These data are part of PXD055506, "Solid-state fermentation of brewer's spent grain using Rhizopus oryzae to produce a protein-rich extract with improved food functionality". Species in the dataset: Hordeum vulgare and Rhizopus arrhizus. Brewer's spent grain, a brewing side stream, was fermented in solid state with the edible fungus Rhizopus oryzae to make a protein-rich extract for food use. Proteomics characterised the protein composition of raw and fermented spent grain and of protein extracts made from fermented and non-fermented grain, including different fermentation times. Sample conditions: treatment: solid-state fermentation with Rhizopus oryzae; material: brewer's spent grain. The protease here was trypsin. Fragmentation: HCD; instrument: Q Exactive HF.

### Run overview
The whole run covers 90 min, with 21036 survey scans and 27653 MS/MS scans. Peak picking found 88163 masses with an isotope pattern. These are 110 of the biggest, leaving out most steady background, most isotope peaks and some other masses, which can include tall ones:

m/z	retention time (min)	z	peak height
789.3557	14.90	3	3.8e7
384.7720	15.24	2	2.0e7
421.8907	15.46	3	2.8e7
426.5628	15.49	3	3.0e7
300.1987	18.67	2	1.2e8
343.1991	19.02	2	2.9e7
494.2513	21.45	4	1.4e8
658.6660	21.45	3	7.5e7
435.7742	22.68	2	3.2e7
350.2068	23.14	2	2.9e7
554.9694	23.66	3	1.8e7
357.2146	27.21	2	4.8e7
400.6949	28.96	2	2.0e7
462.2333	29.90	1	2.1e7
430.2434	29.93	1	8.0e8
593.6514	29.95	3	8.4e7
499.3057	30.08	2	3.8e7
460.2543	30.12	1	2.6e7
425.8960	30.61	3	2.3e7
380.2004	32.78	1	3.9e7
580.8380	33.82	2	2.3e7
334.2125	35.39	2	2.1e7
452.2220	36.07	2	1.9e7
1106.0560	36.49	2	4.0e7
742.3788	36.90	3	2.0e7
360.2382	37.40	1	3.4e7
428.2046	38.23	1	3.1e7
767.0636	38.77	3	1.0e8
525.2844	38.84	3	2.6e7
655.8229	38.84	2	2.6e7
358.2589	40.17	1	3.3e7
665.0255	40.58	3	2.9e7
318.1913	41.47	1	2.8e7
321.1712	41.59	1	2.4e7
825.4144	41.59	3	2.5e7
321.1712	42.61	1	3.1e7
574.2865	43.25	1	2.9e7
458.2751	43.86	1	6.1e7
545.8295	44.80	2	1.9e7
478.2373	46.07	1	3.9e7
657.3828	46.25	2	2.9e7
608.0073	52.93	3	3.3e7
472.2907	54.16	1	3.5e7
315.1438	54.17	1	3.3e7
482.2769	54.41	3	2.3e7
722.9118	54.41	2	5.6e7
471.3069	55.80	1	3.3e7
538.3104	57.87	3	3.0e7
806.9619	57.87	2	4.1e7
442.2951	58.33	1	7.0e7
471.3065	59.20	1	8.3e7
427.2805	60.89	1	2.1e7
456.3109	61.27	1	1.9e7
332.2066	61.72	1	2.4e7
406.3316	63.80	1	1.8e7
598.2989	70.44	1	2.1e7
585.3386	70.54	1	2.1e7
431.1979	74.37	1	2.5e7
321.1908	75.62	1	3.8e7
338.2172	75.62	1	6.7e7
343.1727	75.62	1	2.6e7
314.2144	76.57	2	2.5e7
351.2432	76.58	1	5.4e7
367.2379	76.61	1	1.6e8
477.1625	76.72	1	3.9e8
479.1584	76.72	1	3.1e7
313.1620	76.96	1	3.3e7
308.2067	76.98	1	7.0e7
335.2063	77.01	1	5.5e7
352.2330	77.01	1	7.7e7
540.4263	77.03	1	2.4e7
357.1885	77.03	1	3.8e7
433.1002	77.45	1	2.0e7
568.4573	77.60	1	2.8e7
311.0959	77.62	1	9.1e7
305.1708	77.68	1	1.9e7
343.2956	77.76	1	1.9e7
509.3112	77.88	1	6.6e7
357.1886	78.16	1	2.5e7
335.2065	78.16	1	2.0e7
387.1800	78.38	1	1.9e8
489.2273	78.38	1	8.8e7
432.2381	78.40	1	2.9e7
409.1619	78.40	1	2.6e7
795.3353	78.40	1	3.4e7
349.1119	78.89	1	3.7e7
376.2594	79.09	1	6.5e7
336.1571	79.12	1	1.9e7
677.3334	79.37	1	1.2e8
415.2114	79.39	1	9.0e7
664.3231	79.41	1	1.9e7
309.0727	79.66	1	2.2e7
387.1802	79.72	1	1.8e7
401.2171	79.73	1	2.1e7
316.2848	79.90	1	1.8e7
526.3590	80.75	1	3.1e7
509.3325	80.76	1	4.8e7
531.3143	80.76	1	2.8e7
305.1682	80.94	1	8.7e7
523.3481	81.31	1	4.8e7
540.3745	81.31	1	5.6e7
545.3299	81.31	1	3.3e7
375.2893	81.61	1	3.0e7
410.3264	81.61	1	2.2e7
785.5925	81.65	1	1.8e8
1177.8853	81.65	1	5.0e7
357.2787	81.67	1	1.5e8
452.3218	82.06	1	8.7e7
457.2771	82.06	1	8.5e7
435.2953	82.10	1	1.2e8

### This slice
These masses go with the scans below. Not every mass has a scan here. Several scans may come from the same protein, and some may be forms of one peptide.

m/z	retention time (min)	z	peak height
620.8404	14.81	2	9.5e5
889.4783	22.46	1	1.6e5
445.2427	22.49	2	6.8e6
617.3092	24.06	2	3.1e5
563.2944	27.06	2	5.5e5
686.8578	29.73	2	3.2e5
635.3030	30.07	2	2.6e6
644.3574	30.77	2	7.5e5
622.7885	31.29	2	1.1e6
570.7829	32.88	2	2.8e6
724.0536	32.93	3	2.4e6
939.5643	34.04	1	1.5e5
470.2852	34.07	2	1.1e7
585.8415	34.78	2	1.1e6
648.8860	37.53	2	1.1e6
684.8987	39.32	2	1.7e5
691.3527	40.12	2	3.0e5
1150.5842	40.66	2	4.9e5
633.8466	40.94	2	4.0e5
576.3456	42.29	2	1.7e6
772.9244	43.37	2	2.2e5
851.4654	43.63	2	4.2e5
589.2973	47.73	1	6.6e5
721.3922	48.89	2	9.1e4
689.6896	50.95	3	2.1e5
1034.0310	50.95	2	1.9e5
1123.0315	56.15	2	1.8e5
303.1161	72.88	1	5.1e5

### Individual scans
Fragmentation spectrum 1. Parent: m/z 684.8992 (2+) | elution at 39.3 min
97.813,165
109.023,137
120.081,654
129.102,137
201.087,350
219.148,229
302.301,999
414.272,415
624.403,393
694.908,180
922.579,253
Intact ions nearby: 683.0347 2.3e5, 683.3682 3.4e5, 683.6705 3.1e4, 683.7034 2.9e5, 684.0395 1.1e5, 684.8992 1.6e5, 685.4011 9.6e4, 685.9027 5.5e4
Fragment assignments:
mz,ion
414.272,y4
624.403,y6
922.579,y9
201.087,b2
129.102,y1-H2O
120.081,immonium F
Call: EAFVAQVPLPVAK
Probability correct: 0.90

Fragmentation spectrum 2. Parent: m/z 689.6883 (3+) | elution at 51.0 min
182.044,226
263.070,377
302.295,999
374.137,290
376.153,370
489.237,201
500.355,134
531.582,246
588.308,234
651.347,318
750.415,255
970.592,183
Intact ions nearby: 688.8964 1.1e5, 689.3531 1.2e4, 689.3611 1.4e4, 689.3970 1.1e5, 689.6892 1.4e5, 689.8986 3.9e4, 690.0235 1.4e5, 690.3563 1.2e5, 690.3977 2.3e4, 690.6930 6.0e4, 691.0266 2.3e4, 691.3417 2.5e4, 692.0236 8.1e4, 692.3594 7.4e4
Fragment assignments:
mz,ion
651.347,y6
750.415,y7
263.070,b2
376.153,b3
489.237,b4
588.308,b5
374.137,int. PEM(ox)
Call: DM(ox)IIVPEM(ox)IGSVVGIYNGK
Probability correct: 0.90

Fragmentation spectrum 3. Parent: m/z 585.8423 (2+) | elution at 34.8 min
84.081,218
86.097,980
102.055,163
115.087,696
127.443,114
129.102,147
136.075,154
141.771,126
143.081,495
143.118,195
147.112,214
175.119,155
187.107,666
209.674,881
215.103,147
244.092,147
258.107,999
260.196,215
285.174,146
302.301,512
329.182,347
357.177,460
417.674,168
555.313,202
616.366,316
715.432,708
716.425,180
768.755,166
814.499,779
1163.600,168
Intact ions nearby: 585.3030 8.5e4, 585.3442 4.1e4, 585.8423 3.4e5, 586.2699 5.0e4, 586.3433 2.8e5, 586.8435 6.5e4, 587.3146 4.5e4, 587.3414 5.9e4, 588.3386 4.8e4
Fragment assignments:
mz,ion
147.112,y1
260.196,y2
616.366,y5
715.432,y6
814.499,y7
143.081,b2
258.107,b3
357.177,b4
555.313,b6
129.102,y1-H2O
115.087,a2
329.182,a4
187.107,int. DV-CO
215.103,int. DV
244.092,int. NE
84.081,immonium K-NH3
86.097,immonium L/I
102.055,immonium E
Call: AADVVVNEILK
Probability correct: 0.99

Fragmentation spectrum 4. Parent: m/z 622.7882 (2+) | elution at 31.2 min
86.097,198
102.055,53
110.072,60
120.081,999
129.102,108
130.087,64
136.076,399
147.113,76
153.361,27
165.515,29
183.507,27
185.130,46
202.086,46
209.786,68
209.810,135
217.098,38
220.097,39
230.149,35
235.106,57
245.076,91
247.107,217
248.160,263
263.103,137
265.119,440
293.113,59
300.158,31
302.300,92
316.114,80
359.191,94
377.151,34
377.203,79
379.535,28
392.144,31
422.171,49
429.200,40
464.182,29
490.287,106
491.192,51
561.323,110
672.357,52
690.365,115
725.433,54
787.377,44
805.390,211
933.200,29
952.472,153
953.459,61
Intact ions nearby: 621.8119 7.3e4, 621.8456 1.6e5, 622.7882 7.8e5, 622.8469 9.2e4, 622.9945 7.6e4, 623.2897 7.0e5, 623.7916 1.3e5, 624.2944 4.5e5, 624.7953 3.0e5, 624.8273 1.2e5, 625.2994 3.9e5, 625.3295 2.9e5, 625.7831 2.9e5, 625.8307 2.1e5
Fragment assignments:
mz,ion
147.113,y1
248.160,y2
377.203,y3
490.287,y4
561.323,y5
690.365,y6
805.390,y7
293.113,b2
129.102,y1-H2O
130.087,y1-NH3
230.149,y2-H2O
359.191,y3-H2O
672.357,y6-H2O
787.377,y7-H2O
422.171,b3-H2O
102.055,a1
265.119,a2
185.130,int. AL
235.106,int. FD-CO
245.076,int. DE
263.103,int. FD
316.114,int. DEA
392.144,int. FDE
429.200,int. DEAL
86.097,immonium L/I
120.081,immonium F
136.076,immonium Y
Call: EYFDEALETK
Probability correct: 0.99

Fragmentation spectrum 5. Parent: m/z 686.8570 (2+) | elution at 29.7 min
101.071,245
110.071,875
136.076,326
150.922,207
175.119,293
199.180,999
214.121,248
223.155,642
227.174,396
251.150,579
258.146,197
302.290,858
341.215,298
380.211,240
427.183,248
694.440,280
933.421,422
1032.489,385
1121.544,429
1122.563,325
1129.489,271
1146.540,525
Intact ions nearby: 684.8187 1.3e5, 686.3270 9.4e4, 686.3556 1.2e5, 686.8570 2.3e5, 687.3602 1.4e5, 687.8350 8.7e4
Fragment assignments:
mz,ion
175.119,y1
933.421,y8
1032.489,y9
1146.540,y10
227.174,b2
341.215,b3
199.180,a2
101.071,immonium Q
Call: IINVDDIQEASR
Probability correct: 0.90

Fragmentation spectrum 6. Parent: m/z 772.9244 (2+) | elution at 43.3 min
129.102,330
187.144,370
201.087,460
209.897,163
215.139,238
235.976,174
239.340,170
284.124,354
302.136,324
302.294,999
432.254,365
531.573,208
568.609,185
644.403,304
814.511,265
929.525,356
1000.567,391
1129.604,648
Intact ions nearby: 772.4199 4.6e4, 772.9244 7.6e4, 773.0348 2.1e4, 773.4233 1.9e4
Fragment assignments:
mz,ion
432.254,y4
644.403,y6
814.511,y8
929.525,y9
1000.567,y10
1129.604,y11
201.087,b2
302.136,b3
284.124,b3-H2O
187.144,int. TI-CO
215.139,int. TI
Call: AETIEADAVLVSIGR isolated at M+1
Probability correct: 0.99

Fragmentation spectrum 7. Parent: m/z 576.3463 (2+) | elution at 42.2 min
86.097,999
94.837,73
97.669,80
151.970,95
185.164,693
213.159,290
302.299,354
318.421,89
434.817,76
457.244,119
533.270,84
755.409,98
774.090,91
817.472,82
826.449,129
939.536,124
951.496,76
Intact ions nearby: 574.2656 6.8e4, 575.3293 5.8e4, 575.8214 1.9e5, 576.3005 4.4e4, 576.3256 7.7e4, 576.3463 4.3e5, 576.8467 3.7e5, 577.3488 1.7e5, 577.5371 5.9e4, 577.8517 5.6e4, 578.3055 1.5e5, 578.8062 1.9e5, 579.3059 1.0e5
Fragment assignments:
mz,ion
457.244,y3
755.409,y6
826.449,y7
939.536,y8
213.159,b2
185.164,a2
86.097,immonium L/I
Call: VILANALYFK
Probability correct: 0.45
Runners-up: VILANAIYFK (0.45)

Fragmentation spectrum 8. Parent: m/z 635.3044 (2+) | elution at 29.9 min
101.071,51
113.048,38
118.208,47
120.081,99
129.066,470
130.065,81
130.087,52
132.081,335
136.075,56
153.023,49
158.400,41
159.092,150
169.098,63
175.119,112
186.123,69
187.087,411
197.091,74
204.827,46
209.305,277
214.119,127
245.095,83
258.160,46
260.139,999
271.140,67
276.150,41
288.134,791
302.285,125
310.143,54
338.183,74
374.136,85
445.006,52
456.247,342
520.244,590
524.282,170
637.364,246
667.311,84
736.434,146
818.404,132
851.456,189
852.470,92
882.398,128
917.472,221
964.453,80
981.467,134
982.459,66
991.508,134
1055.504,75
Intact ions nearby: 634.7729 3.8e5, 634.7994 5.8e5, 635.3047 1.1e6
Fragment assignments:
mz,ion
276.150,y2
520.244,y4
667.311,y5
882.398,y7
981.467,y8
288.134,b2
130.087,y1-NH3
456.247,y4-CH4SO
818.404,y7-CH4SO
917.472,y8-CH4SO
964.453,y8-NH3
260.139,a2
374.136,int. PM(ox)E
120.081,immonium F
159.092,immonium W
Call: TWVNTFPM(ox)EK isolated at M+1
Probability correct: 0.99

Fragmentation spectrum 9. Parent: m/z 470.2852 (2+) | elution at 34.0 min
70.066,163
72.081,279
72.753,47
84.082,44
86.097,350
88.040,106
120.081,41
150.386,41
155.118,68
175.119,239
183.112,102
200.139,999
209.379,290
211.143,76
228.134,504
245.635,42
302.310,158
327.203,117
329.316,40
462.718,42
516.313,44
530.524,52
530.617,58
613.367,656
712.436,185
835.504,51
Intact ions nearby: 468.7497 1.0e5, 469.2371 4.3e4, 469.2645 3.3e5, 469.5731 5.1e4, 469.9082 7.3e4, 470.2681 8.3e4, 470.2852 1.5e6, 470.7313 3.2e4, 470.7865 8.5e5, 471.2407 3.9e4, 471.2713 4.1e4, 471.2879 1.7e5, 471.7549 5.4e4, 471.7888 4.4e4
Fragment assignments:
mz,ion
175.119,y1
516.313,y4
613.367,y5
712.436,y6
228.134,b2
327.203,b3
200.139,a2
211.143,int. PL
70.066,immonium P
72.081,immonium V
86.097,immonium L/I
88.040,immonium D
Call: NIVPLLDR
Probability correct: 0.95

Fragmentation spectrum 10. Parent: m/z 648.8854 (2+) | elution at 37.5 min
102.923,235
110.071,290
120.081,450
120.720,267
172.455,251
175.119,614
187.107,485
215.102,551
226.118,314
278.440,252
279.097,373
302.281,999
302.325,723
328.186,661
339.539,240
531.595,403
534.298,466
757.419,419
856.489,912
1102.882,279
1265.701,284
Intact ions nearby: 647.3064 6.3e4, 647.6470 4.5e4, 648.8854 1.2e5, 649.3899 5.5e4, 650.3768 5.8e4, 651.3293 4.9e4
Fragment assignments:
mz,ion
175.119,y1
757.419,y7
856.489,y8
215.102,b2
328.186,b3
187.107,a2
Call: VDIIVNNAGILR
Probability correct: 0.90

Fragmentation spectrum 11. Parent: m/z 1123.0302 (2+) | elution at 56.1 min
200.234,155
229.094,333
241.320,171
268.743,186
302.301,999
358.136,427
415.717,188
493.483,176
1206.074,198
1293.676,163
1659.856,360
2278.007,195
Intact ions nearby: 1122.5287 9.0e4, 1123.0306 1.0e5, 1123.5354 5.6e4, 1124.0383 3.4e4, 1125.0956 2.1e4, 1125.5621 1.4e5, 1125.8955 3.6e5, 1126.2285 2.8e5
Fragment assignments:
mz,ion
229.094,b2
358.136,b3
1659.856,y15-CH4SO
Call: NNEYPTSVM(ox)DTDFLALLER isolated at M+1
Probability correct: 0.60
Runners-up: anything else (0.40)

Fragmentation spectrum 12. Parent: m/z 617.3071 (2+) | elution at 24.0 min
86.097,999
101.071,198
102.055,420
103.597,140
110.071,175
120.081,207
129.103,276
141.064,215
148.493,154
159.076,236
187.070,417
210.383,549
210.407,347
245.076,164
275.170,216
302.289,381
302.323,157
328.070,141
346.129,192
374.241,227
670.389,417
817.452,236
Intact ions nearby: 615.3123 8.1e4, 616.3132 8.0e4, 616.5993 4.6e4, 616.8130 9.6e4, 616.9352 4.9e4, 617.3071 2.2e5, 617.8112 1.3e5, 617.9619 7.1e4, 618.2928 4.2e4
Fragment assignments:
mz,ion
275.170,y3
374.241,y4
670.389,y8
817.452,y9
187.070,b2
129.103,y1-H2O
159.076,a2
102.055,immonium E
120.081,immonium F
Call: ADETFGPAAVGAK
Probability correct: 0.90

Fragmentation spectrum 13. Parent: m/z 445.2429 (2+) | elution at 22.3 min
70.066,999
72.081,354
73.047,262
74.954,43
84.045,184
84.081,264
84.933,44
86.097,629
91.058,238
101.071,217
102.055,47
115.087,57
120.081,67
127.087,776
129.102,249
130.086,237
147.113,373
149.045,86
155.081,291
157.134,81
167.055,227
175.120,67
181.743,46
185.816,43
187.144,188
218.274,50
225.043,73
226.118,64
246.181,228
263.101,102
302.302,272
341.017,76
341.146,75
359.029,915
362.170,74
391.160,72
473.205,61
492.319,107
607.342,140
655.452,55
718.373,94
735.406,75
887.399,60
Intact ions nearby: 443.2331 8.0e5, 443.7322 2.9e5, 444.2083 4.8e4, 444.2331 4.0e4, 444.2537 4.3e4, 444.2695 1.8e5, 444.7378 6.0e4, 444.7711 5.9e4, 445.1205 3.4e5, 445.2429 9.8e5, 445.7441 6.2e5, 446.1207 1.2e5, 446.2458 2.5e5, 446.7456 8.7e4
Fragment assignments:
mz,ion
147.113,y1
246.181,y2
492.319,y4
607.342,y5
735.406,y6
155.081,b2
129.102,y1-H2O
130.086,y1-NH3
718.373,y6-NH3
127.087,a2
226.118,int. PQ
263.101,int. DF
341.146,int. PQD
362.170,int. DFV
391.160,int. QDF
70.066,immonium P
72.081,immonium V
84.045,immonium Q-NH3
84.081,immonium K-NH3
101.071,immonium Q
120.081,immonium F
Call: GPQDFVVK
Probability correct: 0.90

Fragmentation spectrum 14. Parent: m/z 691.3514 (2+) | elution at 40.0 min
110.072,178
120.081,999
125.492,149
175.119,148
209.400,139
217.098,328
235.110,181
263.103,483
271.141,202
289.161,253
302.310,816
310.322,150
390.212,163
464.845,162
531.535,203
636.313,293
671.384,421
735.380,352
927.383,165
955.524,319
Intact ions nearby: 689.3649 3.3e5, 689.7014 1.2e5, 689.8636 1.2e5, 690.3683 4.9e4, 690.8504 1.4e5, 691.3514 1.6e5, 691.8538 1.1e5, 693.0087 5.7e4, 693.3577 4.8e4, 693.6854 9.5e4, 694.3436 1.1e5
Fragment assignments:
mz,ion
175.119,y1
289.161,y3
390.212,y4
636.313,y6
735.380,y7
263.103,b2
671.384,y7-CH4SO
235.110,a2
271.141,int. VGN
120.081,immonium F
Call: FDVGNIVM(ox)VTGGR isolated at M+1
Probability correct: 0.99

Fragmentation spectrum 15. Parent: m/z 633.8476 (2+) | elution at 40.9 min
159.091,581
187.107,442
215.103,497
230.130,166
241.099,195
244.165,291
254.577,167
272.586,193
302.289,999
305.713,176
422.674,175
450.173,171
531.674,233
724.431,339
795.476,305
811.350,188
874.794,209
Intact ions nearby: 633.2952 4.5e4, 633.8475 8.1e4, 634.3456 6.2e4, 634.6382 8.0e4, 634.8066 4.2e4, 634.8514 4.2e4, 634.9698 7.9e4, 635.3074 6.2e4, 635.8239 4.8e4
Fragment assignments:
mz,ion
244.165,y2
724.431,y7
795.476,y8
215.103,b2
187.107,a2
159.091,immonium W
Call: DVAWAPNVGLPK
Probability correct: 0.90

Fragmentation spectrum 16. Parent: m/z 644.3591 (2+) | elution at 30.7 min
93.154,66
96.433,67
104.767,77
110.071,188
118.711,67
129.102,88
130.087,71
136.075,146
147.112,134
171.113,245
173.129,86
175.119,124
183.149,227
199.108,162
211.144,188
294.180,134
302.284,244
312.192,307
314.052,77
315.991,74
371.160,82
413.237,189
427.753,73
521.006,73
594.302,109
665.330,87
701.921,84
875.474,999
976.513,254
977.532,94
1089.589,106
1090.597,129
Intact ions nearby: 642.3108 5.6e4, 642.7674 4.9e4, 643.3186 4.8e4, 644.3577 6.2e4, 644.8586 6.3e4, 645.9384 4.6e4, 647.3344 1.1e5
Fragment assignments:
mz,ion
175.119,y1
594.302,y5
665.330,y6
875.474,y8
976.513,y9
1089.589,y10
199.108,b2
312.192,b3
413.237,b4
294.180,b3-H2O
171.113,a2
183.149,int. PL-CO
211.144,int. PL
136.075,immonium Y
1090.597,y10 M+1
Call: TPLTPLANAYAR
Probability correct: 0.99

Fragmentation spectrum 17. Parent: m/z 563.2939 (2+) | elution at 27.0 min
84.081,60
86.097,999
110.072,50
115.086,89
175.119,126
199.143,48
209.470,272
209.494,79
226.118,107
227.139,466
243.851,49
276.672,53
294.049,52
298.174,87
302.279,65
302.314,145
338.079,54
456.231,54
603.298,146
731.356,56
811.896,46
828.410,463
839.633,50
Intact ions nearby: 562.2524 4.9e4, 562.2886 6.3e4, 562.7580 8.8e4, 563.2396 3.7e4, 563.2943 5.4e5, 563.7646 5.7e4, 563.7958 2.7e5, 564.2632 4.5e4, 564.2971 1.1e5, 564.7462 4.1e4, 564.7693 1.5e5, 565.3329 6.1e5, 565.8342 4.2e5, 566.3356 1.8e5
Fragment assignments:
mz,ion
175.119,y1
456.231,y4
603.298,y5
731.356,y6
828.410,y7
227.139,b2
298.174,b3
199.143,a2
226.118,int. PQ
86.097,immonium L/I
110.072,immonium H
Call: (ac)-ALAPQFSGHR
Probability correct: 0.99

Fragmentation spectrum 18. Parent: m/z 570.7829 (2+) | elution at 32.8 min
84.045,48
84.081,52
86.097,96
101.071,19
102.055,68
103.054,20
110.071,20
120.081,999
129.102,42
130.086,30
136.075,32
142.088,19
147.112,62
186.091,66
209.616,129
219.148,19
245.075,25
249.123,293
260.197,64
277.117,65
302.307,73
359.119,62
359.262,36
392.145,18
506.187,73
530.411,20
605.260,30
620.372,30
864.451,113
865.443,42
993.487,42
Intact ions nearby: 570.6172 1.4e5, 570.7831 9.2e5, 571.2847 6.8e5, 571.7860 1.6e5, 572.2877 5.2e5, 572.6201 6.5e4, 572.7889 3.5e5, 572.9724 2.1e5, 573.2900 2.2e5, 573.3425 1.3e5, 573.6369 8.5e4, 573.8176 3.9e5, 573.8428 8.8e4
Fragment assignments:
mz,ion
147.112,y1
260.197,y2
359.262,y3
620.372,y5
864.451,y7
993.487,y8
277.117,b2
392.145,b3
129.102,y1-H2O
130.086,y1-NH3
249.123,a2
245.075,int. ED
359.119,int. DEN
506.187,int. DENF
84.045,immonium E-H2O
84.081,immonium K-NH3
86.097,immonium L/I
102.055,immonium E
120.081,immonium F
Call: FEDENFVLK
Probability correct: 0.98

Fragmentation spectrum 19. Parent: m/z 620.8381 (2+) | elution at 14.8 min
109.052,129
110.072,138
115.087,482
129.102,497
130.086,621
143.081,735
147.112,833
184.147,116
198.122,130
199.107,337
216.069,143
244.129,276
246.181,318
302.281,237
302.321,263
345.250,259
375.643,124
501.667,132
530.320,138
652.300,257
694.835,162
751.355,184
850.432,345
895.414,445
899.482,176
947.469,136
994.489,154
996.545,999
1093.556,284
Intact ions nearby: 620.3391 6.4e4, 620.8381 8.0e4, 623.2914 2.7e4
Fragment assignments:
mz,ion
147.112,y1
246.181,y2
345.250,y3
899.482,y8
996.545,y9
143.081,b2
244.129,b3
895.414,b9
994.489,b10
1093.556,b11
129.102,y1-H2O
130.086,y1-NH3
115.087,a2
199.107,int. TP
652.300,int. PGERPD
Call: AATPGERPDVVK isolated at M+1
Probability correct: 0.99

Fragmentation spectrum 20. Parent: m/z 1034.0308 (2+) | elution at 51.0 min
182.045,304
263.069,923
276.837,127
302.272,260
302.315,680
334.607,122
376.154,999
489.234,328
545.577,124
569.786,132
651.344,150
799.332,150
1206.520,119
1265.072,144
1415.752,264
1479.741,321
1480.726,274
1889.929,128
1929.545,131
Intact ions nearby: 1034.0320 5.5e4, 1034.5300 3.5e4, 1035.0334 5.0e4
Same neutral mass as scan 2, at another charge and at about the same time. Shared peaks include that scan's b2, b3, b4 and y6.
Fragment assignments:
mz,ion
651.344,y6
1479.741,y14
263.069,b2
376.154,b3
489.234,b4
1415.752,y14-CH4SO
Call: DM(ox)IIVPEM(ox)IGSVVGIYNGK
Probability correct: 0.90

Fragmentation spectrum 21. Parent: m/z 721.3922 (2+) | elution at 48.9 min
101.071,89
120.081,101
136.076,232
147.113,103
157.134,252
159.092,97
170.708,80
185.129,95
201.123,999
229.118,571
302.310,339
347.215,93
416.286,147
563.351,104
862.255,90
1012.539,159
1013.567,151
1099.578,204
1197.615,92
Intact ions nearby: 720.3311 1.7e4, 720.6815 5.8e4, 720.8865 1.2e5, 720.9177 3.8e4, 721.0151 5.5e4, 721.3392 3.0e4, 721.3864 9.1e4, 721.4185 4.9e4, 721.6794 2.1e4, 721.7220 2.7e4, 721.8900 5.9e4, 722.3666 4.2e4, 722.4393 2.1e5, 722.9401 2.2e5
Fragment assignments:
mz,ion
147.113,y1
416.286,y4
563.351,y5
1012.539,y9
1099.578,y10
229.118,b2
201.123,a2
101.071,immonium Q
120.081,immonium F
136.076,immonium Y
Call: DILSYQSAFGVIK isolated at M+1
Probability correct: 0.99

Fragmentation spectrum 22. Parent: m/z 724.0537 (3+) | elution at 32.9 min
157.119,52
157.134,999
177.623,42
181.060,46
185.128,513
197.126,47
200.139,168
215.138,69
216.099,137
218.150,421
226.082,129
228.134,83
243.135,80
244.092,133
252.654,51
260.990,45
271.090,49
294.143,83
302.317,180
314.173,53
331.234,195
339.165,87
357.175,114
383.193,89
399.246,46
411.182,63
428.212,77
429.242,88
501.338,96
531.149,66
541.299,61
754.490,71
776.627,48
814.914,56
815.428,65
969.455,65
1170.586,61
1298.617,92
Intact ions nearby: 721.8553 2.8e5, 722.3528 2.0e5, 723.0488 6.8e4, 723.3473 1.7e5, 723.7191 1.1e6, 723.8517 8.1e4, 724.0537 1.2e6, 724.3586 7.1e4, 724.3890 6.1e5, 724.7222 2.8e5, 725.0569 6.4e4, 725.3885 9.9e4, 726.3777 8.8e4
Fragment assignments:
mz,ion
218.150,y2
331.234,y3
501.338,y5
185.128,b2
314.173,b3
428.212,b4
541.299,b5
200.139,y2-H2O
411.182,b4-NH3
157.134,a2
197.126,int. PV
215.138,int. LE-CO
216.099,int. EN-CO
226.082,int. EN-H2O
228.134,int. NL
243.135,int. LE
244.092,int. EN
339.165,int. LEN-H2O
357.175,int. LEN
Call: ALENLETVSDRPVEDAVIAK isolated at M+1
Probability correct: 0.90

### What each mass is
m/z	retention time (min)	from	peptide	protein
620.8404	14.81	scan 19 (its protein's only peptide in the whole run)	AATPGERPDVVK isolated at M+1	40S ribosomal protein S15 (A0A9P7CEC8) (rests on one peptide)
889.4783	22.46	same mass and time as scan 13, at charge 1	GPQDFVVK	Uncharacterized protein (A0A9P7CAC7)
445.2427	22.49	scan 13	GPQDFVVK	Uncharacterized protein (A0A9P7CAC7)
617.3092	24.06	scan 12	ADETFGPAAVGAK	Protoheme IX farnesyltransferase, mitochondrial (A0A9P6YK01)
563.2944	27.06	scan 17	(ac)-ALAPQFSGHR	Thioredoxin-like fold domain-containing protein (A0A9P6YLG7)
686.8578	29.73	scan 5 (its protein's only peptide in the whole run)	IINVDDIQEASR	Glucose-1-phosphate adenylyltransferase (F2D9F4) (rests on one peptide)
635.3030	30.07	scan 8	TWVNTFPM(ox)EK isolated at M+1	Uncharacterized protein (A0A9P7CAC7)
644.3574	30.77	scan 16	TPLTPLANAYAR	MGS-like domain-containing protein (A0A9P7C6K8)
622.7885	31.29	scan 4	EYFDEALETK	Thioredoxin-like fold domain-containing protein (A0A9P6YLG7)
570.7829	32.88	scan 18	FEDENFVLK	peptidylprolyl isomerase (A0A9P6YMX4)
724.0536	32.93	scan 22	ALENLETVSDRPVEDAVIAK isolated at M+1	peptidylprolyl isomerase (A0A9P6YMX4)
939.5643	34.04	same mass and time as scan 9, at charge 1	NIVPLLDR	Rap-GAP domain-containing protein (A0A9P6XAS1)
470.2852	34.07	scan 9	NIVPLLDR	Rap-GAP domain-containing protein (A0A9P6XAS1)
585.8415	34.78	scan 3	AADVVVNEILK	Protoheme IX farnesyltransferase, mitochondrial (A0A9P6YK01)
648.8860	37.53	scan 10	VDIIVNNAGILR	Protoheme IX farnesyltransferase, mitochondrial (A0A9P6YK01)
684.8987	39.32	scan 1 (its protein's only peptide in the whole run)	EAFVAQVPLPVAK	Predicted protein (F2EJ82) (rests on one peptide)
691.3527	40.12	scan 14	FDVGNIVM(ox)VTGGR isolated at M+1	40S ribosomal protein S4 (A0A9P6Y9Y0)
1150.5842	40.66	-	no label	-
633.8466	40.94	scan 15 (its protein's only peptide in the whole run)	DVAWAPNVGLPK	WD40 repeat-like protein (A0A9P6Y9B9) (rests on one peptide)
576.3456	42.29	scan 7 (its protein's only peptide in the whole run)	VILANALYFK (I or L uncertain)	Serpin domain-containing protein (A0A8I6XCW9) (rests on one peptide)
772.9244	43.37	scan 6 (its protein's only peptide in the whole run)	AETIEADAVLVSIGR isolated at M+1	Dihydrolipoyl dehydrogenase (A0A9P7CHU2) (rests on one peptide)
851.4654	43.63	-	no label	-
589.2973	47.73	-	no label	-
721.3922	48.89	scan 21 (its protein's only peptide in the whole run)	DILSYQSAFGVIK isolated at M+1	2-hydroxyacyl-CoA lyase (A0A9P7CFS1) (rests on one peptide)
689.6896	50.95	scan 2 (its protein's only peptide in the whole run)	DM(ox)IIVPEM(ox)IGSVVGIYNGK	40S ribosomal protein S15 (A0A9P7CEC8) (rests on one peptide)
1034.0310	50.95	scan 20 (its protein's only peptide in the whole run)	DM(ox)IIVPEM(ox)IGSVVGIYNGK	40S ribosomal protein S15 (A0A9P7CEC8) (rests on one peptide)
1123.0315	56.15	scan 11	NNEYPTSVM(ox)DTDFLALLER isolated at M+1 (uncertain)	Protoheme IX farnesyltransferase, mitochondrial (A0A9P6YK01), if the peptide is right
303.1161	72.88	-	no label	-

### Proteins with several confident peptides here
- Scans 2, 19 and 20: 2 peptides of 40S ribosomal protein S15 (G6F51_003449, A0A9P7CEC8). These scans cover residues 109-120 and 125-143 of its 188 residues.
- Scans 3, 10 and 12: 3 peptides of Protoheme IX farnesyltransferase, mitochondrial (G6F51_002438, A0A9P6YK01). These scans cover residues 54-64, 93-104 and 259-271 of its 1264 residues. Scan 11 may belong here too.
- Scans 4 and 17: 2 peptides of Thioredoxin-like fold domain-containing protein (G6F51_001736, A0A9P6YLG7). These scans cover residues 2-11 and 101-110 of its 200 residues.
- Scans 8 and 13: 2 peptides of Uncharacterized protein (G6F51_007110, A0A9P7CAC7). These scans cover residues 140-147 and 318-327 of its 348 residues.
- Scans 18 and 22: 2 peptides of peptidylprolyl isomerase (G6F51_001081, A0A9P6YMX4). These scans cover residues 1133-1141 and 1191-1210 of its 1407 residues.